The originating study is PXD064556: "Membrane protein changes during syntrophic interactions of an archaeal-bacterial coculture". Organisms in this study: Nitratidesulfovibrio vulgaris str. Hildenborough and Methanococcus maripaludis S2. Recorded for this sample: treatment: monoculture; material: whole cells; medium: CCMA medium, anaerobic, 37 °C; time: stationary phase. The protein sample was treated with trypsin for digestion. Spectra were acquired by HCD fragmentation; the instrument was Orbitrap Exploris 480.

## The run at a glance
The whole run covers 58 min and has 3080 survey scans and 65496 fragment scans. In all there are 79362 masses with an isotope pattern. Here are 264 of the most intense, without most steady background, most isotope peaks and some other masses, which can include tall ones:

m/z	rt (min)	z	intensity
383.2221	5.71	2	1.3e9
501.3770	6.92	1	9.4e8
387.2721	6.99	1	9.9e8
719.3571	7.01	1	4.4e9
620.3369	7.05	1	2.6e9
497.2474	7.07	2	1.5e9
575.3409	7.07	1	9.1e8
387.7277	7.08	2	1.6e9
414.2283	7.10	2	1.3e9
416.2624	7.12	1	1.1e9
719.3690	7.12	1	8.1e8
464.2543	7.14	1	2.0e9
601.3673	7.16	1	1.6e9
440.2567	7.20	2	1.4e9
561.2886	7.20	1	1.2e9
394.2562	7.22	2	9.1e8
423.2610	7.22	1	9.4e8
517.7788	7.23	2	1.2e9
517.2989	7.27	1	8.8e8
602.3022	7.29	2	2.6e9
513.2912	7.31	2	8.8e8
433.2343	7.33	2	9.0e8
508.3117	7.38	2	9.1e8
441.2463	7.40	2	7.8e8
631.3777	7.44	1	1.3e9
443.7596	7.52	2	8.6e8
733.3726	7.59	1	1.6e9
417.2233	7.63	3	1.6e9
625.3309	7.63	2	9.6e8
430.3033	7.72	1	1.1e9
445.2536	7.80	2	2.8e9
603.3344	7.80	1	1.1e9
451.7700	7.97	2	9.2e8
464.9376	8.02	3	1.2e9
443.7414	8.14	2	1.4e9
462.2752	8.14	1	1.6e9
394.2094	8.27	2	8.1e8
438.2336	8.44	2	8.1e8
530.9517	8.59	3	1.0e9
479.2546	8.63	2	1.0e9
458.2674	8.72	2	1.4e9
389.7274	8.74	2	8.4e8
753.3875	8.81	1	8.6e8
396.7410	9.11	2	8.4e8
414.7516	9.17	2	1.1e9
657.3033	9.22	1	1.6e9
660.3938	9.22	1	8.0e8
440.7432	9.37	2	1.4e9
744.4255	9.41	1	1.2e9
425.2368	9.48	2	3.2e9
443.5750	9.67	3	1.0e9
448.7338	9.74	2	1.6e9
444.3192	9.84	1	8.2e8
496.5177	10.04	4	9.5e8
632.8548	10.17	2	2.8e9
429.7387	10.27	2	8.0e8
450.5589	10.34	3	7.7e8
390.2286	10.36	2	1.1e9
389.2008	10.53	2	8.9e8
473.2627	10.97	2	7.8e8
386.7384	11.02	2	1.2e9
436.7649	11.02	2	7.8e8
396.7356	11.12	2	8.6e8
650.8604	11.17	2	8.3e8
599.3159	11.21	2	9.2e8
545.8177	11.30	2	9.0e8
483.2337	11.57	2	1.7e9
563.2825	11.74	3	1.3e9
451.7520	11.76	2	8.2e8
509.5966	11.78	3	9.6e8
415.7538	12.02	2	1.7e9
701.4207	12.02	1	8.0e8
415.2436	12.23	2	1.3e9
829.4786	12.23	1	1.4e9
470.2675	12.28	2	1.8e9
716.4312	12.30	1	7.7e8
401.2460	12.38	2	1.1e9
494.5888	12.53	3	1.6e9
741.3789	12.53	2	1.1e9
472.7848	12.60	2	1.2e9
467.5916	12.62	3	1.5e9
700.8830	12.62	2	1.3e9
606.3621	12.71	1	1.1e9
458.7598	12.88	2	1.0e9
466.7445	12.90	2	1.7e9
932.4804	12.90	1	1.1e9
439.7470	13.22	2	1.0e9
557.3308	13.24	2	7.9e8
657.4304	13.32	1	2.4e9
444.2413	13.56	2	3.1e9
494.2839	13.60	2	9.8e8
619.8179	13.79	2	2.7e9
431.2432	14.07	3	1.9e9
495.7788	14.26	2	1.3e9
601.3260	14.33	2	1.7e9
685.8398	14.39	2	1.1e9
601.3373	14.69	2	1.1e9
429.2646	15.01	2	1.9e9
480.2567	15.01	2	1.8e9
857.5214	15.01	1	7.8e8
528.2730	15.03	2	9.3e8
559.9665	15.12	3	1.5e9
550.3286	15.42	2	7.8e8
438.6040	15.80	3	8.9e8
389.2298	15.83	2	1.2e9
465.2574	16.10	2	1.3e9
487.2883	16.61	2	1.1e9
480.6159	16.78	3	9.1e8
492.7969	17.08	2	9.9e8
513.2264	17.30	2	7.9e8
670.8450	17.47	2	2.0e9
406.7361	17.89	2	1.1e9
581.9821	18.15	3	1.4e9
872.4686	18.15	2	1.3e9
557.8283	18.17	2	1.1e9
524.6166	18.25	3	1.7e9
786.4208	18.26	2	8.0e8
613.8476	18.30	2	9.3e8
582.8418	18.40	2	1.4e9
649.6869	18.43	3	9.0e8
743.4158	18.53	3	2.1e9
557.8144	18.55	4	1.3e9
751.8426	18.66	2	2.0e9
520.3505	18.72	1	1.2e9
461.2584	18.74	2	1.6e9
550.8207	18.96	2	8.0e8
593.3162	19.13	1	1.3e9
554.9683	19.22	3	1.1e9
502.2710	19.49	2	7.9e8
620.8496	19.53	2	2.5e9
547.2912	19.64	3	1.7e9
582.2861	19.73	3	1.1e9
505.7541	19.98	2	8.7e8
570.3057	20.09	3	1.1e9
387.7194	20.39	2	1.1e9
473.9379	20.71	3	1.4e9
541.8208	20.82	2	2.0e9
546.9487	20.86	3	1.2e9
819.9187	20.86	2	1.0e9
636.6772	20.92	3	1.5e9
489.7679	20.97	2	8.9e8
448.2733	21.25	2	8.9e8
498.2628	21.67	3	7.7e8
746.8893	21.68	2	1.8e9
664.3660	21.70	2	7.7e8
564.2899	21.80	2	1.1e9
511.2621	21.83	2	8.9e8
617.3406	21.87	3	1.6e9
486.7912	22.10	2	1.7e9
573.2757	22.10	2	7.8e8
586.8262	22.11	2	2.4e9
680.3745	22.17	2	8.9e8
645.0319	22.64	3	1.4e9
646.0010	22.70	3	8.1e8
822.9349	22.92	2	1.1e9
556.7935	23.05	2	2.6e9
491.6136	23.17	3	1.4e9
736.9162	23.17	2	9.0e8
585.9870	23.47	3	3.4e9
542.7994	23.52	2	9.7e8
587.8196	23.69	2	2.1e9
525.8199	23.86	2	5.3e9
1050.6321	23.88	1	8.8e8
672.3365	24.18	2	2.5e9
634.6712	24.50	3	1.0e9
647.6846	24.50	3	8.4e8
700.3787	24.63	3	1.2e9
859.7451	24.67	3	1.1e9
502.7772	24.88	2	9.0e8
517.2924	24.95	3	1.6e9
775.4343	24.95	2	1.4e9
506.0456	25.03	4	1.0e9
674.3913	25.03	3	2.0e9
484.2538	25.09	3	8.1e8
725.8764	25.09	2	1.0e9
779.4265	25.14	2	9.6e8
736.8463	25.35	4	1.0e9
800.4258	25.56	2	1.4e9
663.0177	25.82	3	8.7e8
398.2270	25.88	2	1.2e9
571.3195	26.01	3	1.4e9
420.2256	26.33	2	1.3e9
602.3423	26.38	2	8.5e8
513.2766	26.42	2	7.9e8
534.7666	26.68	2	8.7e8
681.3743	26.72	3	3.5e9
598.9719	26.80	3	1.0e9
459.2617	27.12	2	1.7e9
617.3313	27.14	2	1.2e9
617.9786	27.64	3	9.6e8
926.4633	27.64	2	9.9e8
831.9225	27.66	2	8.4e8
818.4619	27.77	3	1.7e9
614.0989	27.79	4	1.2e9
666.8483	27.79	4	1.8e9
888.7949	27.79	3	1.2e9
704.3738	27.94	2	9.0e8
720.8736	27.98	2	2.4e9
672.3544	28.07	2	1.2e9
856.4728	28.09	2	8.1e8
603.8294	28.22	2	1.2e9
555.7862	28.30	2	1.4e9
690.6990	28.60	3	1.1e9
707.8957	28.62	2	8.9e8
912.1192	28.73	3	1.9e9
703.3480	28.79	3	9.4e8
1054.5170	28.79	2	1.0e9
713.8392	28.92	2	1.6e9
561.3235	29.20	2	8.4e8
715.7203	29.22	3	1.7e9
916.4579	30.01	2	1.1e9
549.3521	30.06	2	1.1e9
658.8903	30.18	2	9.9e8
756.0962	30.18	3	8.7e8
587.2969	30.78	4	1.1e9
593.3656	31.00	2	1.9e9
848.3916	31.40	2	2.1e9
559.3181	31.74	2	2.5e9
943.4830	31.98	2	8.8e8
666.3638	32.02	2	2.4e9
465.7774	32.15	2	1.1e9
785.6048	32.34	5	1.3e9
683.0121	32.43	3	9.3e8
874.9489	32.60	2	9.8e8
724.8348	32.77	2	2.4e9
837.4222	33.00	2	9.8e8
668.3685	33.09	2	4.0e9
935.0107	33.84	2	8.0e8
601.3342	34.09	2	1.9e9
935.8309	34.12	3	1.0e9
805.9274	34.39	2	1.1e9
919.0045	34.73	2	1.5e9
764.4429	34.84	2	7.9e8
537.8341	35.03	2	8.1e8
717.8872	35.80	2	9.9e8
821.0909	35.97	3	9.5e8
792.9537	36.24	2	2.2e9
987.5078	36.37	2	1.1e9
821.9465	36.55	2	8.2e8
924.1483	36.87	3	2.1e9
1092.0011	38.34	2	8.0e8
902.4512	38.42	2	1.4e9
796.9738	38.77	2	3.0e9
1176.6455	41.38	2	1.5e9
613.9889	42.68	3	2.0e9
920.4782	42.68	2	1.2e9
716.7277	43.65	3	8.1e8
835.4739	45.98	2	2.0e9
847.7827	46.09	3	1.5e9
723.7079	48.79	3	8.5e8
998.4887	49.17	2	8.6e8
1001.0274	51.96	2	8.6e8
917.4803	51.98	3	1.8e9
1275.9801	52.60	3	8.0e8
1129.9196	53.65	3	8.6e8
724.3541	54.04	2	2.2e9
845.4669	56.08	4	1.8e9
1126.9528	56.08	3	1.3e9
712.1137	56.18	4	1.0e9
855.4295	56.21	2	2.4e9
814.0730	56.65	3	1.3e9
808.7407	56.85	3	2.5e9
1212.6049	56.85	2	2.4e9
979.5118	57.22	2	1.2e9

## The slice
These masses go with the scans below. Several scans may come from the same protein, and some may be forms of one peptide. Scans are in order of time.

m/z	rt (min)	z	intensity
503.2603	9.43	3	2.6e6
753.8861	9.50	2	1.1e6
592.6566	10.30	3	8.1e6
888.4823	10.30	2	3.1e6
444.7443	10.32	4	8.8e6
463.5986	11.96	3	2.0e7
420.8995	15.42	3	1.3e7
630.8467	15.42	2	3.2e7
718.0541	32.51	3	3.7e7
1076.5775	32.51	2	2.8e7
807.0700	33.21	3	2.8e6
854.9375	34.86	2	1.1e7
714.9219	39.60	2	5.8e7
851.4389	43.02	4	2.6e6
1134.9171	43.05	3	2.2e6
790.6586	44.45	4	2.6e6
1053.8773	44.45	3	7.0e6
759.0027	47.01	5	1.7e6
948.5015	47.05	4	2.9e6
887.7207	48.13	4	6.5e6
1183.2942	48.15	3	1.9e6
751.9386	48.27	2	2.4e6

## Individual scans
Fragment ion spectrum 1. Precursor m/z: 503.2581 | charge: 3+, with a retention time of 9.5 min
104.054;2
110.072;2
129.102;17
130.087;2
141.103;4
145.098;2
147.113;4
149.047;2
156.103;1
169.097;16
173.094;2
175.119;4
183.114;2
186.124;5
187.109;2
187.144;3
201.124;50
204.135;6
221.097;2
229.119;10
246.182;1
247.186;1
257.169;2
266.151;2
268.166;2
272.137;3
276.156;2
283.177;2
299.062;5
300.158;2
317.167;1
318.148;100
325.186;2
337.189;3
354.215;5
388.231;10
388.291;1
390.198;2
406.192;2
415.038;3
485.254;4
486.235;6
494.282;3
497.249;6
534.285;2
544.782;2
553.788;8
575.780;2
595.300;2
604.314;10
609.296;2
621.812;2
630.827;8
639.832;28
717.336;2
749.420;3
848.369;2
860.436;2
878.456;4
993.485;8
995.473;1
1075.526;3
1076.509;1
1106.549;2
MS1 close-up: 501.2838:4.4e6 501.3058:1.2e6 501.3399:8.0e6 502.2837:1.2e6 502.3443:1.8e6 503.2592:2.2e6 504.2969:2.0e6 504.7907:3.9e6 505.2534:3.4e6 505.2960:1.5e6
Rank 1: DIATIDESKKSDGK via the M+1 peak, fairly high, 90%
Source protein: Methanogenesis marker protein 17 (MMP0656, Q6LZH2)
Peaks accounted for: 201.12 is a2, 639.83 is y12^2, 129.10 is y1-H2O, 229.12 is b2, 604.31 is y11^2, 630.83 is y12-H2O^2, 993.49 is y9, 553.79 is y10^2, 204.14 is y2, 497.25 is y9^2, 186.12 is y2-H2O, 147.11 is y1, 878.46 is y8, 749.42 is y7, 534.29 is y5, 173.09 is internal-AT, 145.10 is internal-AT-CO, 130.09 is y1-NH3, 406.19 is y4, 860.44 is y8-H2O, 595.30 is y11-H2O^2, 187.11 is y2-NH3, 300.16 is b3, 544.78 is y10-H2O^2

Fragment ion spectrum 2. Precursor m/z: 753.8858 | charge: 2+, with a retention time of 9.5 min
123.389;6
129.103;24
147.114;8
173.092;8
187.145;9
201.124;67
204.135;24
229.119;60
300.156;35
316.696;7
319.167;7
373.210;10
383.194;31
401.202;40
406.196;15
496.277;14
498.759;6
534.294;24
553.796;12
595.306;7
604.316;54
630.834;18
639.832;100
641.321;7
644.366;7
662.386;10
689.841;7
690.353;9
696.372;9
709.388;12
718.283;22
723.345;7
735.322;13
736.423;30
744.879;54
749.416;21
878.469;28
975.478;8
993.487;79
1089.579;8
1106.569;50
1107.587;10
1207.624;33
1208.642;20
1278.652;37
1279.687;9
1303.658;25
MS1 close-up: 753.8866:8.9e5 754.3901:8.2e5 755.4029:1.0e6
Rank 1: DIATIDESKKSDGK, high, 99%
Source protein: Methanogenesis marker protein 17 (MMP0656, Q6LZH2)
Peaks accounted for: 639.83 is y12^2, 993.49 is y9, 201.12 is a2, 229.12 is b2, 744.88 is p-H2O^2, 604.32 is y11^2, 1106.57 is y10, 401.20 is b4, 1278.65 is y12, 300.16 is b3, 1207.62 is y11, 383.19 is b4-H2O, 878.47 is y8, 1303.66 is b12, 534.29 is y5, 129.10 is y1-H2O, 204.14 is y2, 749.42 is y7, 630.83 is y12-H2O^2, 406.20 is y4, 496.28 is b5-H2O, 553.80 is y10^2, 373.21 is a4, 662.39 is y6, 696.37 is y13^2, 173.09 is internal-AT, 975.48 is y9-H2O, 147.11 is y1, 595.31 is y11-H2O^2, 319.17 is y3, 644.37 is y6-H2O

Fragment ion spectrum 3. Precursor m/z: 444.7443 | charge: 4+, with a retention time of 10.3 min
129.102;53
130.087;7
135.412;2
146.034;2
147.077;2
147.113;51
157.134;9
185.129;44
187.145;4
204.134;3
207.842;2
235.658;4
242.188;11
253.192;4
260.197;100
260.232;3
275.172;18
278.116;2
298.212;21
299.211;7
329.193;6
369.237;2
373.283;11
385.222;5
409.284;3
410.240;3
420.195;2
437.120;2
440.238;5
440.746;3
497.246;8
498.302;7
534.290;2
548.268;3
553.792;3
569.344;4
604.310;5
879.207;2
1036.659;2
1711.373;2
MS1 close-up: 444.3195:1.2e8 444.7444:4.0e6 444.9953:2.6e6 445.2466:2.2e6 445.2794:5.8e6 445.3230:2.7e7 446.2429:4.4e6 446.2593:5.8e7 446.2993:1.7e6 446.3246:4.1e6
Relative to scan 2, this peptide measures about 269.19 Da heavier. Recurring here: that scan's y1, y2, y5, y10^2 and y11^2. Moved by the same mass: scan 2's b2 to 498.30 (b4 here), b3 to 569.34 (b5 here).
Rank 1: LRDIATIDESKKSDGK, high, 99%
Source protein: Methanogenesis marker protein 17 (MMP0656, Q6LZH2)
Peaks accounted for: 129.10 is y1-H2O, 147.11 is y1, 497.25 is y9^2, 130.09 is y1-NH3, 498.30 is b4, 440.24 is p-H2O^4, 604.31 is y11^2, 385.22 is b3, 569.34 is b5, 553.79 is y10^2, 204.13 is y2, 440.75 is b8-H2O^2, 534.29 is y5

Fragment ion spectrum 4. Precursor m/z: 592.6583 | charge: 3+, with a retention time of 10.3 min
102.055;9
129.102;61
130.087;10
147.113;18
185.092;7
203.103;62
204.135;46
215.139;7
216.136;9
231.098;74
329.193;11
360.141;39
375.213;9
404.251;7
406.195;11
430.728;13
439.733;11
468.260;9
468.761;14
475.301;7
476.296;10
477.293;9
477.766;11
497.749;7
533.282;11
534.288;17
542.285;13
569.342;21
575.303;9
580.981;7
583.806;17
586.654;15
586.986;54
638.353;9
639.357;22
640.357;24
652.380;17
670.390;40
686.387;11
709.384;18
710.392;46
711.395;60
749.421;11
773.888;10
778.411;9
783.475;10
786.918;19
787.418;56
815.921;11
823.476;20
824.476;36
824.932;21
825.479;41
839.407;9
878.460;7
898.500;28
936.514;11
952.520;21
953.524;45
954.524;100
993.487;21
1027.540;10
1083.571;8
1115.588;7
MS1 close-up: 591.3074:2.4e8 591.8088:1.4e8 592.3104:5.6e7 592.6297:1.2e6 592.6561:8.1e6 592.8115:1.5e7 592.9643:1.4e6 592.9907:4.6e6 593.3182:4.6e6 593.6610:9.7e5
The same neutral mass as scan 3, at another charge and at about the same time. Shared peaks include that scan's b5, y1, y2 and y5.
Rank 1: LRDIATIDESKKSDGK, high, 99%
Source protein: Methanogenesis marker protein 17 (MMP0656, Q6LZH2)
Peaks accounted for: 129.10 is y1-H2O, 586.99 is p-NH3^3, 204.14 is y2, 670.39 is b6, 898.50 is b8, 993.49 is y9, 569.34 is b5, 786.92 is b14^2, 147.11 is y1, 652.38 is b6-H2O, 534.29 is y5, 586.65 is p-H2O^3, 430.73 is y8-H2O^2, 749.42 is y7, 439.73 is y8^2, 406.20 is y4, 783.48 is b7, 130.09 is y1-NH3, 1027.54 is b9, 375.21 is y7^2, 778.41 is b14-NH3^2, 102.06 is imm(E), 878.46 is y8

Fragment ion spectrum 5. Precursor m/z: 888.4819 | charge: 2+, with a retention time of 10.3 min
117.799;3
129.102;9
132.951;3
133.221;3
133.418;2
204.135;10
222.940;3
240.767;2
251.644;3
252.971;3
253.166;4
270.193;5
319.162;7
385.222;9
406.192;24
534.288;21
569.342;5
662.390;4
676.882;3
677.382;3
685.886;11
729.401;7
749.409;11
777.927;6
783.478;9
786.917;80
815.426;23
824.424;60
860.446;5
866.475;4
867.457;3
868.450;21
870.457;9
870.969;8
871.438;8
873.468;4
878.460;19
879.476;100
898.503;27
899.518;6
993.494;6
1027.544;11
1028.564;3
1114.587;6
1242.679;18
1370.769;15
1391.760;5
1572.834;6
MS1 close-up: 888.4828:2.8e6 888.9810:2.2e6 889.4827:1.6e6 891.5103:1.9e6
The same neutral mass as scan 3, at another charge and at about the same time. The peaks in common include scan 3's b3, b5, y2 and y5.
Rank 1: LRDIATIDESKKSDGK, high, 99%
Source protein: Methanogenesis marker protein 17 (MMP0656, Q6LZH2)
Peaks accounted for: 879.48 is p-H2O^2, 786.92 is b14^2, 898.50 is b8, 406.19 is y4, 815.43 is b15^2, 534.29 is y5, 878.46 is y8, 1242.68 is b11, 1370.77 is b12, 685.89 is b12^2, 749.41 is y7, 1027.54 is b9, 204.14 is y2, 385.22 is b3, 783.48 is b7, 129.10 is y1-H2O, 729.40 is b13^2, 319.16 is y3, 993.49 is y9, 1114.59 is b10, 1572.83 is b14, 270.19 is b2, 569.34 is b5, 860.45 is y8-H2O, 1391.76 is y13, 253.17 is b2-NH3, 662.39 is y6, 677.38 is b12-NH3^2, 676.88 is b12-H2O^2

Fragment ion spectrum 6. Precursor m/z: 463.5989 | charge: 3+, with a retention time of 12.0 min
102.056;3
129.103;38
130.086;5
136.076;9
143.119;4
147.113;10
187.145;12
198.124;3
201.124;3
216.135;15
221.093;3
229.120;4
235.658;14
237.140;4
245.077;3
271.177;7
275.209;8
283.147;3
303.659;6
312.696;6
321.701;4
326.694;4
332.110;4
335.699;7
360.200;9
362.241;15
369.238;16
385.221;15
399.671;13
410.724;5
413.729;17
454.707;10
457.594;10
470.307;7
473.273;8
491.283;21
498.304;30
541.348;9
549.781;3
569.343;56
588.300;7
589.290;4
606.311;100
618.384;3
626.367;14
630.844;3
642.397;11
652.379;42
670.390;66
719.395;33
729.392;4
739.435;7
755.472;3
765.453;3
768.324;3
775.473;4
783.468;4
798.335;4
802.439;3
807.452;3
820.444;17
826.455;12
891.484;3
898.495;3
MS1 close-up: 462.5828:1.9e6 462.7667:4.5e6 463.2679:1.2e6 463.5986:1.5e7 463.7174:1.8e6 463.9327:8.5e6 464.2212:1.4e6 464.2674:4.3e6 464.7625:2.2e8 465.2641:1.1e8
Compared with scan 3, this peptide measures about 387.17 Da lighter. The peaks in common include scan 3's b3, b4, b5 and y1. Shifted by that mass, divided by the ion's charge: scan 3's y9^2 to 303.66 (y5^2 here), y10^2 to 360.20 (y6^2 here), y11^2 to 410.72 (y7^2 here).
Rank 1: LRDIATIDESKK, high, 99%
Source protein: Methanogenesis marker protein 17 (MMP0656, Q6LZH2)
Peaks accounted for: 606.31 is y5, 670.39 is b6, 569.34 is b5, 652.38 is b6-H2O, 129.10 is y1-H2O, 719.40 is y6, 498.30 is b4, 491.28 is y4, 820.44 is y7, 216.14 is internal-SK, 362.24 is y3, 385.22 is b3, 642.40 is a6, 147.11 is y1, 457.59 is p-H2O^3, 360.20 is y6^2, 541.35 is a5, 473.27 is y4-H2O, 275.21 is y2, 588.30 is y5-H2O, 335.70 is b6^2, 470.31 is a4, 303.66 is y5^2, 130.09 is y1-NH3, 410.72 is y7^2, 589.29 is y5-NH3, 229.12 is internal-DI, 783.47 is b7, 332.11 is internal-DES, 237.14 is y4-H2O^2, 326.69 is b6-H2O^2, 245.08 is internal-DE, 898.50 is b8, 891.48 is y8, 102.06 is imm(E), 802.44 is y7-H2O, 201.12 is internal-DI-CO, 198.12 is internal-SK-H2O

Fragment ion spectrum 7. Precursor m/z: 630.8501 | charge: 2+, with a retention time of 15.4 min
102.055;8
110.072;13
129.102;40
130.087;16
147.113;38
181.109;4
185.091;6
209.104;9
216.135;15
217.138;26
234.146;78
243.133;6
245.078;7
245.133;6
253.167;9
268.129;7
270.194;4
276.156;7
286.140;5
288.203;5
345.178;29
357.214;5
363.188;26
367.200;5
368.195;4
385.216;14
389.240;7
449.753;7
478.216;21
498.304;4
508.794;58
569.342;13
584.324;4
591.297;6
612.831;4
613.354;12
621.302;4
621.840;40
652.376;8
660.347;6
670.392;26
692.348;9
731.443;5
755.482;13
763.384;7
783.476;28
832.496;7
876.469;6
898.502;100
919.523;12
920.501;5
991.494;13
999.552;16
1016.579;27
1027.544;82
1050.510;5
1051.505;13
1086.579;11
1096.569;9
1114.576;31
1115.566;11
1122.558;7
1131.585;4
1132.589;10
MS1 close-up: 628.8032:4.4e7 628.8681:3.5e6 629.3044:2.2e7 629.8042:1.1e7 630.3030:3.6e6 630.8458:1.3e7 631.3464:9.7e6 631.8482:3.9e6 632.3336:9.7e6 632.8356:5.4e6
Against scan 6, the neutral mass is about 128.09 Da lighter. The peaks in common include that scan's b3, b4, b5, b6, b7, b8 and y1. Shifted by that mass: scan 6's y3 to 234.15 (y2 here), y4 to 363.19 (y3 here), y5 to 478.22 (y4 here), y6 to 591.30 (y5 here), y7 to 692.35 (y6 here).
Rank 1: LRDIATIDESK, fairly high, 90%
Source protein: Methanogenesis marker protein 17 (MMP0656, Q6LZH2)
Peaks accounted for: 898.50 is b8, 1027.54 is b9, 234.15 is y2, 129.10 is y1-H2O, 621.84 is p-H2O^2, 147.11 is y1, 1114.58 is b10, 345.18 is y3-H2O, 783.48 is b7, 670.39 is b6, 363.19 is y3, 478.22 is y4, 130.09 is y1-NH3, 999.55 is a9, 216.14 is y2-H2O, 385.22 is b3, 755.48 is a7, 991.49 is y9, 569.34 is b5, 1086.58 is a10, 1096.57 is b10-H2O, 253.17 is b2-NH3, 692.35 is y6, 102.06 is imm(E), 652.38 is b6-H2O, 763.38 is y7, 449.75 is b8^2, 245.08 is internal-DE, 876.47 is y8, 591.30 is y5, 498.30 is b4, 270.19 is b2, 368.20 is b3-NH3
Apparently also in the isolation window: MIPSTVPPKYK, 2+, precursor 630.86. Ions: 245.13 is b2, 731.44 is y6, 832.50 is y7, 919.52 is y8, 1016.58 is y9

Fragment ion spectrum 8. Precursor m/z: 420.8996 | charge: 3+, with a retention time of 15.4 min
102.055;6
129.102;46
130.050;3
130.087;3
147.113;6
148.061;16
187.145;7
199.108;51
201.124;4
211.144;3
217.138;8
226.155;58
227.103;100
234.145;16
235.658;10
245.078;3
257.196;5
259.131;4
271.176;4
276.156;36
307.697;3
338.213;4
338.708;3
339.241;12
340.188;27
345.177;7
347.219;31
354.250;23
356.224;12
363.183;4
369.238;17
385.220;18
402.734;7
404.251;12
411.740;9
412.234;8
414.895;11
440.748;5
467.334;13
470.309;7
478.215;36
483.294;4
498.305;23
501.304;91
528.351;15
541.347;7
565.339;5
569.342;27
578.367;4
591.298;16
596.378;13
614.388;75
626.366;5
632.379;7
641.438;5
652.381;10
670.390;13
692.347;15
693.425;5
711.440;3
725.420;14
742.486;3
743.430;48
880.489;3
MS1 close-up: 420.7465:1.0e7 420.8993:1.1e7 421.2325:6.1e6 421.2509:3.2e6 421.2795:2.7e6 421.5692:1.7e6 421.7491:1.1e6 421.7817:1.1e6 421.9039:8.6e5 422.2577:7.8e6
The same neutral mass as scan 7, in a different charge state and at about the same time. Recurring here: that scan's b4, b5, b6, y1, y2, y4, y5 and y6.
Rank 1: LRDIATIDESK, high, 99%
Source protein: Methanogenesis marker protein 17 (MMP0656, Q6LZH2)
Peaks accounted for: 129.10 is y1-H2O, 478.22 is y4, 569.34 is b5, 498.31 is b4, 385.22 is b3, 234.15 is y2, 591.30 is y5, 692.35 is y6, 670.39 is b6, 414.90 is p-H2O^3, 652.38 is b6-H2O, 470.31 is a4, 541.35 is a5, 345.18 is y3-H2O, 147.11 is y1, 102.06 is imm(E), 440.75 is b8-H2O^2, 130.09 is y1-NH3, 880.49 is b8-H2O

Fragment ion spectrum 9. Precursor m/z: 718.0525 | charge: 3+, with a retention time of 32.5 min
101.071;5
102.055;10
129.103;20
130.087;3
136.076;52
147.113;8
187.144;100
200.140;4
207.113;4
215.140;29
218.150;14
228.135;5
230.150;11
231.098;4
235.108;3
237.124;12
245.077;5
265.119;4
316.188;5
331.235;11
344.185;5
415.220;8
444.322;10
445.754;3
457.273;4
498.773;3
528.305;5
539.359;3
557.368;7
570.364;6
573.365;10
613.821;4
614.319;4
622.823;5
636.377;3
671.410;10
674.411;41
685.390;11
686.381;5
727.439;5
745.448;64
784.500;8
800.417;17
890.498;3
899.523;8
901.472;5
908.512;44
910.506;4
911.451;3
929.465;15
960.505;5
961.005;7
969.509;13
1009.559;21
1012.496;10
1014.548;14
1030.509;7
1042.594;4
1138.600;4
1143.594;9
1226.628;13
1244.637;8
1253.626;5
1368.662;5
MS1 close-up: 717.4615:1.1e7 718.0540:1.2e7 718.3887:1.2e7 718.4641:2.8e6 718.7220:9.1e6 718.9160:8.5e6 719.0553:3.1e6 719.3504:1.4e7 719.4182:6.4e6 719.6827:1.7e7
Rank 1: TITKLNIDDETYATELLAK, high, 99%
Source protein: Methanogenesis marker protein 17 (MMP0656, Q6LZH2)
Peaks accounted for: 187.14 is a2, 745.45 is y7, 136.08 is imm(Y), 908.51 is y8, 674.41 is y6, 215.14 is b2, 1009.56 is y9, 129.10 is y1-H2O, 1014.55 is b9, 218.15 is y2, 1226.63 is b11-H2O, 969.51 is y17^2, 237.12 is internal-TY-CO, 230.15 is internal-TK, 331.24 is y3, 444.32 is y4, 102.06 is imm(E), 573.37 is y5, 671.41 is b6, 1143.59 is b10, 784.50 is b7, 147.11 is y1, 899.52 is b8, 1244.64 is b11, 415.22 is internal-ATEL, 961.01 is y17-NH3^2, 557.37 is b5, 727.44 is y7-H2O, 344.19 is internal-TEL, 960.51 is y17-H2O^2, 1368.66 is y12, 1253.63 is y11, 316.19 is b3, 245.08 is internal-DE, 622.82 is b11^2, 228.14 is internal-LN, 231.10 is internal-ET, 207.11 is internal-YA-CO, 200.14 is y2-H2O, 614.32 is b11-H2O^2+i, 1138.60 is y10, 265.12 is internal-TY, 613.82 is b11-H2O^2, 235.11 is internal-YA, 130.09 is y1-NH3, 539.36 is b5-H2O, 890.50 is y8-H2O, 498.77 is b9-H2O^2, 445.75 is y8-H2O^2

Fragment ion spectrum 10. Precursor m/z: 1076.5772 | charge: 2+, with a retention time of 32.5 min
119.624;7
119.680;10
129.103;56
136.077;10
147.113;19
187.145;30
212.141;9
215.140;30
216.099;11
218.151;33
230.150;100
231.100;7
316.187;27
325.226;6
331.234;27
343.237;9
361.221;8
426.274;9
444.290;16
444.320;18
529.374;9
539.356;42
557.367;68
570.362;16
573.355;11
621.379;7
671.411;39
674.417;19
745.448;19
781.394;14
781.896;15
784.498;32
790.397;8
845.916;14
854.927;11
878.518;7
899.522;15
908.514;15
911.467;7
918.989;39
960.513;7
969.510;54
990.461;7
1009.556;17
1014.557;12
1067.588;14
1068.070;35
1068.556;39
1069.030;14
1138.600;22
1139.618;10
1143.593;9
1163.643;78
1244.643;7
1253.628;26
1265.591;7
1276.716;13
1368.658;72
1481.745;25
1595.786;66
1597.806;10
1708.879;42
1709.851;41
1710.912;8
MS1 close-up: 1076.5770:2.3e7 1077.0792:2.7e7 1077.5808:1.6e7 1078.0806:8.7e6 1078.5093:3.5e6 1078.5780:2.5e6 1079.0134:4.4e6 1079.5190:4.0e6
Same neutral mass as scan 9, in a different charge state and at about the same time. Recurring here: scan 9's y6, y7, y8, y9, y10, y11, y12 and y17^2.
Rank 1: TITKLNIDDETYATELLAK, high, 99%
Source protein: Methanogenesis marker protein 17 (MMP0656, Q6LZH2)
Peaks accounted for: 230.15 is internal-TK, 1368.66 is y12, 557.37 is b5, 1595.79 is y14, 129.10 is y1-H2O, 969.51 is y17^2, 539.36 is b5-H2O, 1708.88 is y15, 918.99 is y16^2, 671.41 is b6, 1068.07 is p-NH3^2, 218.15 is y2, 784.50 is b7, 215.14 is b2, 187.15 is a2, 331.23 is y3, 316.19 is b3, 1253.63 is y11, 1481.75 is y13, 1138.60 is y10, 147.11 is y1, 745.45 is y7, 674.42 is y6, 444.32 is y4, 1009.56 is y9, 444.29 is b4, 908.51 is y8, 899.52 is b8, 781.90 is b14-NH3^2, 845.92 is b15-H2O^2, 781.39 is b14-H2O^2, 1014.56 is b9, 573.36 is y5, 854.93 is b15^2, 136.08 is imm(Y), 212.14 is internal-TK-H2O, 343.24 is internal-ITK, 426.27 is b4-H2O, 529.37 is a5, 1143.59 is b10, 790.40 is b14^2, 960.51 is y17-H2O^2, 1244.64 is b11, 231.10 is internal-ET, 911.47 is b16^2, 325.23 is internal-ITK-H2O

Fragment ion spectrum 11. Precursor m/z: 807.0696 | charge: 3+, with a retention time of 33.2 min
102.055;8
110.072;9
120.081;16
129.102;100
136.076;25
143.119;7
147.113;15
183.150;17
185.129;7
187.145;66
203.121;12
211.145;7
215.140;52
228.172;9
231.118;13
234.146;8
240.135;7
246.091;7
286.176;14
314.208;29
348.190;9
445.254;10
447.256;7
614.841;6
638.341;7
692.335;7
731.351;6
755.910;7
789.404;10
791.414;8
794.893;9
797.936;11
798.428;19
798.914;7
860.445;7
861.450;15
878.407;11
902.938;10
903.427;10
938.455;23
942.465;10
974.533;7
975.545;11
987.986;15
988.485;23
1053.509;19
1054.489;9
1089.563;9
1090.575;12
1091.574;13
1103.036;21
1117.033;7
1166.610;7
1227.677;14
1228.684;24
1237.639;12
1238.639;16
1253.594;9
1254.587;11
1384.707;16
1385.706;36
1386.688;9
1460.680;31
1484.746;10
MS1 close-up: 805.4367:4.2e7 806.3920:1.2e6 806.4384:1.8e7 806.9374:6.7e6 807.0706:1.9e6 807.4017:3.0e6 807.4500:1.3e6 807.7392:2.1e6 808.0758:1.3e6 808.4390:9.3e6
Rank 1: TIVMVASEKPIEQDWMDEAVK, high, 99%
Source protein: Methanogenesis marker protein 17 (MMP0656, Q6LZH2)
Peaks accounted for: 129.10 is y1-H2O, 187.15 is a2, 215.14 is b2, 1460.68 is y12, 314.21 is b3, 938.46 is y16^2, 988.49 is y17^2+i, 1103.04 is y19^2, 1053.51 is y18^2, 147.11 is y1, 987.99 is y17^2, 878.41 is y7, 902.94 is y15^2, 445.25 is b4, 228.17 is y2-H2O, 794.89 is y13^2, 102.06 is imm(E), 692.34 is y6

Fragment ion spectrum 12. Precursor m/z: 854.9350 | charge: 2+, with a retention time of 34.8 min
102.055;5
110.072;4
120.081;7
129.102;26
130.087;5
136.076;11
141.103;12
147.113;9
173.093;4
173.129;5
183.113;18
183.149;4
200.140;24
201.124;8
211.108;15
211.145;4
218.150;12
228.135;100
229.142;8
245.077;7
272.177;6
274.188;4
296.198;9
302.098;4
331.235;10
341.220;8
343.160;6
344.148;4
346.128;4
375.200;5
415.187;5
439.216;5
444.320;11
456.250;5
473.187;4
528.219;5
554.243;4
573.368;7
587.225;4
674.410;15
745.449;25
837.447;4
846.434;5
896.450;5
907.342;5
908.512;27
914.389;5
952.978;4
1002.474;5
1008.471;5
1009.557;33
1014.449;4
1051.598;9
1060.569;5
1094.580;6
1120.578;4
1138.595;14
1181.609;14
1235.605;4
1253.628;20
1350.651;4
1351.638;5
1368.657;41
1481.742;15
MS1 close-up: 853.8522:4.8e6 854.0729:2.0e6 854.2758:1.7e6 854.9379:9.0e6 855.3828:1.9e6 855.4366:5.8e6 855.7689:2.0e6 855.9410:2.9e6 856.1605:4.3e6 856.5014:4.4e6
Compared with scan 9, the neutral mass is about 443.28 Da lighter. Shared peaks include scan 9's y5, y6, y7, y8, y9, y10, y11 and y12. Moved by the same mass: scan 9's b6 to 228.14 (b2 here), b7 to 341.22 (b3 here), b8 to 456.25 (b4 here).
Rank 1: LNIDDETYATELLAK, high, 99%
Source protein: Methanogenesis marker protein 17 (MMP0656, Q6LZH2)
Peaks accounted for: 228.14 is b2, 1368.66 is y12, 1009.56 is y9, 908.51 is y8, 129.10 is y1-H2O, 745.45 is y7, 200.14 is a2, 1253.63 is y11, 1481.74 is y13, 211.11 is b2-NH3, 674.41 is y6, 1138.60 is y10, 218.15 is y2, 444.32 is y4, 136.08 is imm(Y), 331.24 is y3, 147.11 is y1, 201.12 is y2-NH3, 341.22 is b3, 245.08 is internal-DE, 573.37 is y5, 343.16 is internal-NID, 456.25 is b4, 102.06 is imm(E), 130.09 is y1-NH3, 1351.64 is y12-NH3, 439.22 is b4-NH3, 554.24 is b5-NH3, 173.09 is internal-AT, 344.15 is internal-IDD, 1350.65 is y12-H2O, 346.13 is internal-DET, 473.19 is internal-IDDE

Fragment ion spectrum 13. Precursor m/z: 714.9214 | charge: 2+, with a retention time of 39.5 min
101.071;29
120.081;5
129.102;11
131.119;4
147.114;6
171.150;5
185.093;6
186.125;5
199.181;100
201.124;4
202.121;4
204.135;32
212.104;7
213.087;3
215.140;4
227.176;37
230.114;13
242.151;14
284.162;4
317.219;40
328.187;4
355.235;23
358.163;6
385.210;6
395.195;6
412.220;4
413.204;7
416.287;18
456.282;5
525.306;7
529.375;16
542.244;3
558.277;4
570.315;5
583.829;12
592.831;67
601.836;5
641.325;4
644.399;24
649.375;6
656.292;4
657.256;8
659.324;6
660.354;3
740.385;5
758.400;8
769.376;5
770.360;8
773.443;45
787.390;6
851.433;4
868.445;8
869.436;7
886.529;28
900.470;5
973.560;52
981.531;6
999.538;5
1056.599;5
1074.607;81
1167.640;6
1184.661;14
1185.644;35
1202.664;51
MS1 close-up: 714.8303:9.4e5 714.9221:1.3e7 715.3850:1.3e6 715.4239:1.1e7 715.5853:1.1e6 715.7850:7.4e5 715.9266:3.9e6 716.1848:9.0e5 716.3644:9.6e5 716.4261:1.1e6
Rank 1: IIQTSLEDLVLGK, high, 99%
Source protein: Methanogenesis marker protein 17 (MMP0656, Q6LZH2)
Peaks accounted for: 199.18 is a2, 1074.61 is y10, 592.83 is y11-H2O^2, 973.56 is y9, 1202.66 is y11, 773.44 is y7, 317.22 is y3, 227.18 is b2, 1185.64 is y11-NH3, 204.14 is y2, 101.07 is imm(Q), 886.53 is y8, 644.40 is y6, 355.24 is b3, 416.29 is y4, 529.38 is y5, 242.15 is internal-IQ, 1184.66 is y11-H2O, 230.11 is internal-QT, 129.10 is y1-H2O, 212.10 is internal-QT-H2O, 525.31 is b5-H2O, 649.38 is y12-H2O^2, 147.11 is y1, 358.16 is internal-LED, 1056.60 is y10-H2O, 186.13 is y2-H2O, 900.47 is b8, 601.84 is y11^2, 456.28 is b4, 202.12 is internal-QT-CO, 328.19 is internal-DLV, 201.12 is internal-SL

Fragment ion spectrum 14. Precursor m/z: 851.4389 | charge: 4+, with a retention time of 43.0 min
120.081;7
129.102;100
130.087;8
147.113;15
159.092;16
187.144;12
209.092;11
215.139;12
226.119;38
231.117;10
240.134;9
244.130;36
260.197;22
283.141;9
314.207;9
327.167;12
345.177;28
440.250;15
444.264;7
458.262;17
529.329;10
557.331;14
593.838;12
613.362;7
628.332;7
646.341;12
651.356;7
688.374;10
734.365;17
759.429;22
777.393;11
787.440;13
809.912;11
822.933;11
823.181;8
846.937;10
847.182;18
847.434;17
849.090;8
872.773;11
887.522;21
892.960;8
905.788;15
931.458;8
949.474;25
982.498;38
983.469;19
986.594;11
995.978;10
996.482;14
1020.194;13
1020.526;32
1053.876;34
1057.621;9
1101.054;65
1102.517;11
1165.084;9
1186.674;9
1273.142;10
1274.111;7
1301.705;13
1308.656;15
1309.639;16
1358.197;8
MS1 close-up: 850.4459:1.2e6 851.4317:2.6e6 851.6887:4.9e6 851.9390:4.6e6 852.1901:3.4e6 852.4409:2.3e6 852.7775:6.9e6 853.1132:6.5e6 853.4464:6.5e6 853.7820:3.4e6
Rank 1: DKTIVMVASEKPIEQDWMDEAVKLQEELK, high, 99%
Source protein: Methanogenesis marker protein 17 (MMP0656, Q6LZH2)
Peaks accounted for: 129.10 is y1-H2O, 1101.05 is y18^2, 982.50 is y25^3, 226.12 is b2-H2O, 244.13 is b2, 1053.88 is y27^3, 1020.53 is y26^3+i, 345.18 is b3, 949.47 is y24^3, 260.20 is y2, 759.43 is y6, 887.52 is y7, 847.18 is p-NH3^4, 734.37 is y18^3, 458.26 is b4, 847.43 is p-NH3^4+i, 159.09 is imm(W), 147.11 is y1, 440.25 is b4-H2O, 1308.66 is y22^2, 905.79 is y23^3, 996.48 is y16^2+i, 557.33 is b5, 787.44 is b7, 1020.19 is y26^3, 1301.71 is y11, 327.17 is b3-H2O, 215.14 is internal-TI, 187.14 is internal-TI-CO, 593.84 is y10^2, 646.34 is y5, 986.59 is y8, 872.77 is y22^3, 809.91 is y13^2, 1273.14 is y21^2, 995.98 is y16^2, 846.94 is p-H2O^4, 231.12 is internal-VM, 688.37 is b6, 314.21 is internal-TIV, 1165.08 is y19^2, 1186.67 is y10, 1057.62 is y9, 892.96 is b16^2, 849.09 is y21^3, 1358.20 is y23^2, 130.09 is y1-NH3, 931.46 is y15^2, 651.36 is y11^2, 444.26 is y7^2, 628.33 is y5-H2O

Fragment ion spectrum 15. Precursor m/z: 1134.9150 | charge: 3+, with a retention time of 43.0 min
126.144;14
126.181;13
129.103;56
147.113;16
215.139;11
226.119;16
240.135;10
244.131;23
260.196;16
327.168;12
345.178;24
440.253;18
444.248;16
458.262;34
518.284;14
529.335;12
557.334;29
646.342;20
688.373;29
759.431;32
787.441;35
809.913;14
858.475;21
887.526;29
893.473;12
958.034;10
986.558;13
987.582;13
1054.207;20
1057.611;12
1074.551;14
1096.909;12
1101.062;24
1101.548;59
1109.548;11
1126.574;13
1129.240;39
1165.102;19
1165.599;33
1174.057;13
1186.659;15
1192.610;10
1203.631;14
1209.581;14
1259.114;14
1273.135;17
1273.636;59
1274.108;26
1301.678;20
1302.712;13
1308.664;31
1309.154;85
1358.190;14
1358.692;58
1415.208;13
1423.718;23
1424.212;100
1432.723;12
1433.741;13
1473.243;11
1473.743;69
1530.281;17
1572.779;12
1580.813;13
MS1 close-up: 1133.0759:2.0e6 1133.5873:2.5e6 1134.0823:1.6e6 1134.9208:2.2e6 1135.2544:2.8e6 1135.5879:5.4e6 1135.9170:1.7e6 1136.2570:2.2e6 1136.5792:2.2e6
The same neutral mass as scan 14, at another charge and at about the same time. Shared peaks include scan 14's y10, y11, y13^2, y18^2, y19^2, y21^2, y22^2 and y23^2.
Rank 1: DKTIVMVASEKPIEQDWMDEAVKLQEELK, high, 99%
Source protein: Methanogenesis marker protein 17 (MMP0656, Q6LZH2)
Peaks accounted for: 129.10 is y1-H2O, 1129.24 is p-NH3^3, 787.44 is b7, 458.26 is b4, 1165.60 is y19^2+i, 759.43 is y6, 1308.66 is y22^2, 557.33 is b5, 887.53 is y7, 688.37 is b6, 345.18 is b3, 1101.06 is y18^2, 1423.72 is y24^2, 244.13 is b2, 858.48 is b8, 646.34 is y5, 1301.68 is y11, 1165.10 is y19^2, 440.25 is b4-H2O, 1273.14 is y21^2, 226.12 is b2-H2O, 147.11 is y1, 260.20 is y2, 1186.66 is y10, 809.91 is y13^2, 518.28 is y4, 1074.55 is b10, 1358.19 is y23^2, 1415.21 is y24-NH3^2, 1432.72 is y12, 327.17 is b3-H2O, 1057.61 is y9, 529.34 is a5, 215.14 is internal-TI, 1473.24 is y25^2

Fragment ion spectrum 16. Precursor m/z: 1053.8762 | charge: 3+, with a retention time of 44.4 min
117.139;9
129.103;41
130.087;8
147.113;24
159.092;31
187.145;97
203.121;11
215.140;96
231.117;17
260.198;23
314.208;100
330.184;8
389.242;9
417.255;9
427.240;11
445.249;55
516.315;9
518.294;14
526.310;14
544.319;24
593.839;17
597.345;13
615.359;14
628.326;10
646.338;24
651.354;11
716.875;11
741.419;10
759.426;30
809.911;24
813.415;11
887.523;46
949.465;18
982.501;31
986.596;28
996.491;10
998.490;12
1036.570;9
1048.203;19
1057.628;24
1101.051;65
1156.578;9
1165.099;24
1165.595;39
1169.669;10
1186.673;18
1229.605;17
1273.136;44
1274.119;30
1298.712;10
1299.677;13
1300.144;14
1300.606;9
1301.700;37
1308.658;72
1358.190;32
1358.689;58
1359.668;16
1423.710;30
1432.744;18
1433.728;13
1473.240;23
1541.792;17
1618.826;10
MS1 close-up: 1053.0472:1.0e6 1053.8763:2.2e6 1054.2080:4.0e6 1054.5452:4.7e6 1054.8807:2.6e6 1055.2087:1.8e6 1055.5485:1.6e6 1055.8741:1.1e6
Compared with scan 15, this peptide measures about 243.12 Da lighter. The peaks in common include scan 15's y13^2, y18^2, y19^2, y21^2, y22^2, y23^2, y24^2 and y25^2. Moved by the same mass: that scan's b4 to 215.14 (b2 here), b6 to 445.25 (b4 here), b7 to 544.32 (b5 here), b8 to 615.36 (b6 here).
Rank 1: TIVMVASEKPIEQDWMDEAVKLQEELK, high, 99%
Source protein: Methanogenesis marker protein 17 (MMP0656, Q6LZH2)
Peaks accounted for: 314.21 is b3, 187.15 is a2, 215.14 is b2, 1308.66 is y22^2, 1101.05 is y18^2, 1358.69 is y23^2+i, 445.25 is b4, 887.52 is y7, 1273.14 is y21^2, 129.10 is y1-H2O, 1165.60 is y19^2+i, 1301.70 is y11, 1358.19 is y23^2, 982.50 is y25^3, 159.09 is imm(W), 759.43 is y6, 1423.71 is y24^2, 986.60 is y8, 809.91 is y13^2, 544.32 is b5, 147.11 is y1, 1057.63 is y9, 646.34 is y5, 1165.10 is y19^2, 1473.24 is y25^2, 260.20 is y2, 1048.20 is p-NH3^3, 1432.74 is y12, 1186.67 is y10, 1541.79 is b14, 593.84 is y10^2, 1229.61 is y20^2, 231.12 is internal-VM, 615.36 is b6, 526.31 is b5-H2O, 1300.14 is y22-NH3^2, 597.35 is b6-H2O, 651.35 is y11^2, 813.42 is b8-H2O, 427.24 is b4-H2O, 716.88 is y12^2, 203.12 is internal-VM-CO, 1169.67 is b11, 628.33 is y5-H2O, 1618.83 is y13, 741.42 is y6-H2O, 1298.71 is b12, 1156.58 is y19-NH3^2, 389.24 is y3, 417.26 is a4, 130.09 is y1-NH3, 330.18 is internal-VMV

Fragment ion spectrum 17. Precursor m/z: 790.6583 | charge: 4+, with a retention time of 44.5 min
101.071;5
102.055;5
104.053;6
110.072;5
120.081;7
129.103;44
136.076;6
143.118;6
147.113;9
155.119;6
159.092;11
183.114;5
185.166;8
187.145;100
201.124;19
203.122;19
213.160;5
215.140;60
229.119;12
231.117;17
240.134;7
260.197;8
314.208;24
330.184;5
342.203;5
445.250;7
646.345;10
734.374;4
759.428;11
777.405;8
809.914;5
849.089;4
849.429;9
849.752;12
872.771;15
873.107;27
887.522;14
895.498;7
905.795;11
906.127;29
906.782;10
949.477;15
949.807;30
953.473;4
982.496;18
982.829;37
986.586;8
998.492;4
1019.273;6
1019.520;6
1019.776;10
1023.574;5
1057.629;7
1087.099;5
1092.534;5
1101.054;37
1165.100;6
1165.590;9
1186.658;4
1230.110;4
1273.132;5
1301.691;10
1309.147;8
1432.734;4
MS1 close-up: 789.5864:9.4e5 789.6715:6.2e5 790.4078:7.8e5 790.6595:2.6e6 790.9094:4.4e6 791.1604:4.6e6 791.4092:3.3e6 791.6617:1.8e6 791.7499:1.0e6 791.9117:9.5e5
The same neutral mass as scan 16, at another charge and at about the same time. The peaks in common include that scan's y9, y11, y12, y13^2, y18^2, y19^2, y21^2 and y25^3.
Rank 1: TIVMVASEKPIEQDWMDEAVKLQEELK, high, 99%
Source protein: Methanogenesis marker protein 17 (MMP0656, Q6LZH2)
Peaks accounted for: 187.15 is a2, 215.14 is b2, 129.10 is y1-H2O, 1101.05 is y18^2, 982.83 is y25^3+i, 949.81 is y24^3+i, 906.13 is y23^3+i, 873.11 is y22^3+i, 314.21 is b3, 203.12 is internal-VM-CO, 982.50 is y25^3, 231.12 is internal-VM, 949.48 is y24^3, 872.77 is y22^3, 887.52 is y7, 159.09 is imm(W), 759.43 is y6, 905.80 is y23^3, 1301.69 is y11, 646.35 is y5, 849.43 is y21^3+i, 147.11 is y1, 185.17 is internal-IV-CO, 260.20 is y2, 986.59 is y8, 1057.63 is y9, 445.25 is b4, 104.05 is imm(M), 1165.10 is y19^2, 101.07 is imm(Q), 213.16 is internal-IV, 102.06 is imm(E), 330.18 is internal-VMV, 809.91 is y13^2, 1273.13 is y21^2, 1092.53 is y18-NH3^2, 1432.73 is y12, 734.37 is y18^3, 849.09 is y21^3

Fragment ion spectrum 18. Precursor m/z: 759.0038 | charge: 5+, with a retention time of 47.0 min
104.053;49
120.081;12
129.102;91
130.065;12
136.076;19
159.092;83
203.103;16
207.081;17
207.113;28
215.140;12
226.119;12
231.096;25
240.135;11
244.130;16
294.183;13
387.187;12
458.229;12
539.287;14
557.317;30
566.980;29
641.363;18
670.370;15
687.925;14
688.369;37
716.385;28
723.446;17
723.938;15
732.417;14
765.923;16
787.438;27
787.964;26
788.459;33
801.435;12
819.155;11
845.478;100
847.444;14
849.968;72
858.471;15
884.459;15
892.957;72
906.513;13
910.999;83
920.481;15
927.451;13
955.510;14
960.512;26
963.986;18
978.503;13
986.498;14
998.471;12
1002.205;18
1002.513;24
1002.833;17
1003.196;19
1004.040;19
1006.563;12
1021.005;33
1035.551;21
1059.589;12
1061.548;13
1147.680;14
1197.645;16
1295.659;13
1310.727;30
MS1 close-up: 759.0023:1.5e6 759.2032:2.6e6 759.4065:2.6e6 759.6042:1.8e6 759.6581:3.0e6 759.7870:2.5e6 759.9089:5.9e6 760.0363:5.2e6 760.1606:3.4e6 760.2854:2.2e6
Compared with scan 14, the neutral mass is about 388.26 Da heavier. Shared peaks include that scan's b2, b6, b7 and b16^2. Moved by the same mass, divided by the ion's charge: scan 14's y6 to 1147.68 (y9 here), y10^2 to 787.96 (y13^2 here), y11^2 to 845.48 (y14^2 here), y13^2 to 1004.04 (y16^2 here), y21^3 to 978.50 (y24^3 here).
Rank 1: DKTIVMVASEKPIEQDWMDEAVKLQEELKIFK, fairly high, 90%
Source protein: Methanogenesis marker protein 17 (MMP0656, Q6LZH2)
Peaks accounted for: 845.48 is y14^2, 129.10 is y1-H2O, 911.00 is y15^2, 159.09 is imm(W), 892.96 is b16^2, 104.05 is imm(M), 688.37 is b6, 788.46 is y13^2+i, 787.44 is b7, 787.96 is y13^2, 1004.04 is y16^2, 723.45 is y12^2, 244.13 is b2, 858.47 is b8, 884.46 is b16-NH3^2, 670.37 is b6-H2O, 687.93 is y11^2, 1147.68 is y9, 1061.55 is y17^2, 978.50 is y24^3, 294.18 is y2, 226.12 is b2-H2O, 120.08 is imm(F), 215.14 is internal-TI
Apparently also in the isolation window: ASVEAVIDGINKLMG, 2+, precursor 758.91. Ions: 207.08 is y2, 387.19 is b4, 458.23 is b5, 955.51 is b10, 1059.59 is y10, 1197.65 is b12, 1310.73 is b13

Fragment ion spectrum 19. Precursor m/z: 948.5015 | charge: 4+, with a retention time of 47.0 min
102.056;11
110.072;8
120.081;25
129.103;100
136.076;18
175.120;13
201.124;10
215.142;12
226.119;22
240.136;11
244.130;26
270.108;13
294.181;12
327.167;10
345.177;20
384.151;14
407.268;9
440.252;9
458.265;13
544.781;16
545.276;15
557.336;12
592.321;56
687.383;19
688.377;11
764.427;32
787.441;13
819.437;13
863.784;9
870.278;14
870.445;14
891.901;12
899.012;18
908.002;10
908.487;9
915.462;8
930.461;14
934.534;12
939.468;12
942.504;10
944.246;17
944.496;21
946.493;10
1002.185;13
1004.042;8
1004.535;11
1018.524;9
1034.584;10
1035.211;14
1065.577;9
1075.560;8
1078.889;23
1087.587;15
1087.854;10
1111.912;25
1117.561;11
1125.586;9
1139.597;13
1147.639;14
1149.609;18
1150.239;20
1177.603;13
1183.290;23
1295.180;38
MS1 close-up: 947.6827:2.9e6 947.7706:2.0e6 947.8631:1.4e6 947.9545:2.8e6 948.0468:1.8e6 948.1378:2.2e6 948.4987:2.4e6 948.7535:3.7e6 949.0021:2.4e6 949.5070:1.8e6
The same neutral mass as scan 18, at another charge and at about the same time. Recurring here: scan 18's b2, b6, b7, y2 and y16^2.
Rank 1: DKTIVMVASEKPIEQDWMDEAVKLQEELKIFK, fairly high, 90%
Source protein: Methanogenesis marker protein 17 (MMP0656, Q6LZH2)
Peaks accounted for: 129.10 is y1-H2O, 1295.18 is y21^2, 244.13 is b2, 120.08 is imm(F), 1111.91 is y28^3, 1183.29 is y30^3, 1078.89 is y27^3, 226.12 is b2-H2O, 944.50 is p-NH3^4+i, 345.18 is b3, 1149.61 is y29^3, 944.25 is p-NH3^4, 1035.21 is y26^3, 1002.19 is y25^3, 458.27 is b4, 787.44 is b7, 294.18 is y2, 557.34 is b5, 1004.54 is y16^2+i, 102.06 is imm(E), 688.38 is b6, 1034.58 is y8, 327.17 is b3-H2O, 440.25 is b4-H2O, 1125.59 is y18^2, 863.78 is y21^3, 407.27 is y3, 1004.04 is y16^2

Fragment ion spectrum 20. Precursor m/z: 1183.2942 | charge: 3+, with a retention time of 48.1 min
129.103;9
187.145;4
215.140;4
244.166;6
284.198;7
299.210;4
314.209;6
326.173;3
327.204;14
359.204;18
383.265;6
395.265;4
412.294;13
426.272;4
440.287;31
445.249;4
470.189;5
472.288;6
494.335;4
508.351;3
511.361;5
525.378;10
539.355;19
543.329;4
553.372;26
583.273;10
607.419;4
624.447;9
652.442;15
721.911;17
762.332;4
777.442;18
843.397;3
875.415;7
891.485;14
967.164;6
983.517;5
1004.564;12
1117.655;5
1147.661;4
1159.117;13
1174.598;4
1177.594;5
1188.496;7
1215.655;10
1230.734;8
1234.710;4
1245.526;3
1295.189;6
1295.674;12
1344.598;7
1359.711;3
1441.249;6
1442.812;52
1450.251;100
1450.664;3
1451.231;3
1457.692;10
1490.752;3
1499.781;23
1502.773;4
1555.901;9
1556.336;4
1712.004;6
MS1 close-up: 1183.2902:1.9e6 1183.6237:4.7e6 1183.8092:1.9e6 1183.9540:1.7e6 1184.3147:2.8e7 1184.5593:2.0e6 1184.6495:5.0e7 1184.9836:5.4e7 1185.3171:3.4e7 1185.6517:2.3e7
Relative to scan 16, the neutral mass is about 388.25 Da heavier. The peaks in common include that scan's b2, b3 and b4. Moved by the same mass, divided by the ion's charge: that scan's y22^2 to 1502.77 (y25^2 here).
Rank 1: TIVMVASEKPIEQDWMDEAVKLQEELKIFK, low, 60%
Source protein: Methanogenesis marker protein 17 (MMP0656, Q6LZH2), if the peptide is right
Peaks accounted for: 129.10 is y1-H2O, 314.21 is b3, 1502.77 is y25^2, 215.14 is b2, 445.25 is b4, 187.15 is a2

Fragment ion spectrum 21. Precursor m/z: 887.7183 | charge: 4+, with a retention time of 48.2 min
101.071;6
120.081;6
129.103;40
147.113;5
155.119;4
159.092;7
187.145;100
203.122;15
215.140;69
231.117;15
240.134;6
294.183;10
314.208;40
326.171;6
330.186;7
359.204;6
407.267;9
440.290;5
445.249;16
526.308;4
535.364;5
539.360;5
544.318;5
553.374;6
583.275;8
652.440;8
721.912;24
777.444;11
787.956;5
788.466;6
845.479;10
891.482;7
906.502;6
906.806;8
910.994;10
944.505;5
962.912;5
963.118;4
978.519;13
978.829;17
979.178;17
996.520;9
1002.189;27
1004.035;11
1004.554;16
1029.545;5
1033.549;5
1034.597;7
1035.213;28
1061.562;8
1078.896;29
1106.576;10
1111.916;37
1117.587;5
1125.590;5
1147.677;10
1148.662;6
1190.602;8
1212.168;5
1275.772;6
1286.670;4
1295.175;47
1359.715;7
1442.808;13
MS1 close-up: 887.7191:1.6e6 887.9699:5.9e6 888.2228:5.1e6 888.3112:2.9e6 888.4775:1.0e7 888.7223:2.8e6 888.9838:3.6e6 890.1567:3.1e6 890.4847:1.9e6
Compared with scan 19, this peptide measures about 243.13 Da lighter. Shared peaks include scan 19's y8, y16^2, y18^2, y21^2, y25^3, y26^3, y27^3 and y28^3. Shifted by that mass: that scan's b5 to 314.21 (b3 here), b6 to 445.25 (b4 here), b7 to 544.32 (b5 here).
Rank 1: TIVMVASEKPIEQDWMDEAVKLQEELKIFK, high, 99%
Source protein: Methanogenesis marker protein 17 (MMP0656, Q6LZH2)
Peaks accounted for: 187.15 is a2, 215.14 is b2, 1295.18 is y21^2, 129.10 is y1-H2O, 314.21 is b3, 1111.92 is y28^3, 1078.90 is y27^3, 1035.21 is y26^3, 1002.19 is y25^3, 445.25 is b4, 231.12 is internal-VM, 203.12 is internal-VM-CO, 978.52 is y24^3, 1004.04 is y16^2, 294.18 is y2, 1147.68 is y9, 845.48 is y14^2, 910.99 is y15^2, 407.27 is y3, 1061.56 is y17^2, 583.28 is internal-PIEQD, 1034.60 is y8, 159.09 is imm(W), 330.19 is internal-VMV, 1275.77 is y10, 120.08 is imm(F), 101.07 is imm(Q), 1125.59 is y18^2, 544.32 is b5, 535.36 is y4, 787.96 is y13^2, 147.11 is y1, 1286.67 is y21-NH3^2, 526.31 is b5-H2O
Apparently also in the isolation window: GVIGLIVPQEDLPYTEDGVIPDLIINPHAIPSR, 4+, precursor 888.49. Ions: 359.20 is y3, 440.29 is b5, 553.37 is b6, 652.44 is b7, 777.44 is y7, 891.48 is y8

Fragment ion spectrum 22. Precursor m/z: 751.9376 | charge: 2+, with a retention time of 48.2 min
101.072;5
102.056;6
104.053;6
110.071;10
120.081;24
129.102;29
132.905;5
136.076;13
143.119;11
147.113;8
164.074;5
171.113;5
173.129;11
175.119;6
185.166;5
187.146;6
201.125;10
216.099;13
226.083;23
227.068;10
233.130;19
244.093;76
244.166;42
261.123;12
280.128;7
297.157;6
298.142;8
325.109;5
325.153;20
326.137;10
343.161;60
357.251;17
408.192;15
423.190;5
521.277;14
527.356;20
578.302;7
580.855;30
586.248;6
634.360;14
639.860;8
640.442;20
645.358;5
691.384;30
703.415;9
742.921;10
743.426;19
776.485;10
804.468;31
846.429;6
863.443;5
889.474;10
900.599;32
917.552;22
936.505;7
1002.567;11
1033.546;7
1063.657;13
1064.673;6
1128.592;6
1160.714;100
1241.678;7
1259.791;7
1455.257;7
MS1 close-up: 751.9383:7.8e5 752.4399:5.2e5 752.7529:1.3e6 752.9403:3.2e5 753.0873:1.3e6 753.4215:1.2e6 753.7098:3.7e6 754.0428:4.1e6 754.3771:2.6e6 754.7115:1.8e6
Rank 1: QDVPYFIIGILPK, high, 99%
Source protein: Methanogenesis marker protein 17 (MMP0656, Q6LZH2)
Peaks accounted for: 1160.71 is y10, 244.09 is b2, 343.16 is b3, 244.17 is y2, 900.60 is y8, 580.86 is y10^2, 691.38 is internal-PYFIIG, 129.10 is y1-H2O, 120.08 is imm(F), 226.08 is b2-H2O, 527.36 is y5, 325.15 is b3-H2O, 640.44 is y6, 233.13 is internal-PY-CO, 743.43 is p-NH3^2, 357.25 is y3, 408.19 is internal-PYF, 634.36 is internal-PYFII, 521.28 is internal-PYFI, 1063.66 is y9, 136.08 is imm(Y), 216.10 is a2, 261.12 is internal-PY, 143.12 is internal-IG-CO, 227.07 is b2-NH3, 326.14 is b3-NH3, 742.92 is p-H2O^2, 147.11 is y1, 1033.55 is b9, 1259.79 is y11, 586.25 is b5-NH3, 863.44 is b7, 101.07 is a1, 423.19 is b4-NH3, 171.11 is internal-IG

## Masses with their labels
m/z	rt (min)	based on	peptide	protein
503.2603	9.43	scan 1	DIATIDESKKSDGK via the M+1 peak	Methanogenesis marker protein 17 (Q6LZH2)
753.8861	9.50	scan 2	DIATIDESKKSDGK	Methanogenesis marker protein 17 (Q6LZH2)
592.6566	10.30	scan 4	LRDIATIDESKKSDGK	Methanogenesis marker protein 17 (Q6LZH2)
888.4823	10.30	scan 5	LRDIATIDESKKSDGK	Methanogenesis marker protein 17 (Q6LZH2)
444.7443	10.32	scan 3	LRDIATIDESKKSDGK	Methanogenesis marker protein 17 (Q6LZH2)
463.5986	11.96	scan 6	LRDIATIDESKK	Methanogenesis marker protein 17 (Q6LZH2)
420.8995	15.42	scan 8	LRDIATIDESK	Methanogenesis marker protein 17 (Q6LZH2)
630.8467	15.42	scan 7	LRDIATIDESK	Methanogenesis marker protein 17 (Q6LZH2)
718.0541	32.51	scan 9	TITKLNIDDETYATELLAK	Methanogenesis marker protein 17 (Q6LZH2)
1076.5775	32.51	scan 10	TITKLNIDDETYATELLAK	Methanogenesis marker protein 17 (Q6LZH2)
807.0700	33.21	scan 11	TIVMVASEKPIEQDWMDEAVK	Methanogenesis marker protein 17 (Q6LZH2)
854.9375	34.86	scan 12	LNIDDETYATELLAK	Methanogenesis marker protein 17 (Q6LZH2)
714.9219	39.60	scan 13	IIQTSLEDLVLGK	Methanogenesis marker protein 17 (Q6LZH2)
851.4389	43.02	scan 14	DKTIVMVASEKPIEQDWMDEAVKLQEELK	Methanogenesis marker protein 17 (Q6LZH2)
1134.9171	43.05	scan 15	DKTIVMVASEKPIEQDWMDEAVKLQEELK	Methanogenesis marker protein 17 (Q6LZH2)
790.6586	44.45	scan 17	TIVMVASEKPIEQDWMDEAVKLQEELK	Methanogenesis marker protein 17 (Q6LZH2)
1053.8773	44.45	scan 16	TIVMVASEKPIEQDWMDEAVKLQEELK	Methanogenesis marker protein 17 (Q6LZH2)
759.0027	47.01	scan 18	DKTIVMVASEKPIEQDWMDEAVKLQEELKIFK	Methanogenesis marker protein 17 (Q6LZH2)
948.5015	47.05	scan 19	DKTIVMVASEKPIEQDWMDEAVKLQEELKIFK	Methanogenesis marker protein 17 (Q6LZH2)
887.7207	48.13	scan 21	TIVMVASEKPIEQDWMDEAVKLQEELKIFK	Methanogenesis marker protein 17 (Q6LZH2)
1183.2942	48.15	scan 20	TIVMVASEKPIEQDWMDEAVKLQEELKIFK (uncertain)	Methanogenesis marker protein 17 (Q6LZH2), if the peptide is right
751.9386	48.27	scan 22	QDVPYFIIGILPK	Methanogenesis marker protein 17 (Q6LZH2)

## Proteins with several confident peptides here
- Scans 1, 2, 3, 4, 5, 6, 7, 8, 9, 10, 11, 12, 13, 14, 15, 16, 17, 18, 19, 21 and 22: 13 peptides of Methanogenesis marker protein 17 (MMP0656, Q6LZH2). These scans cover residues 20-32, 43-55, 63-97 and 152-183 of its 183 residues. Scan 20 may belong here too.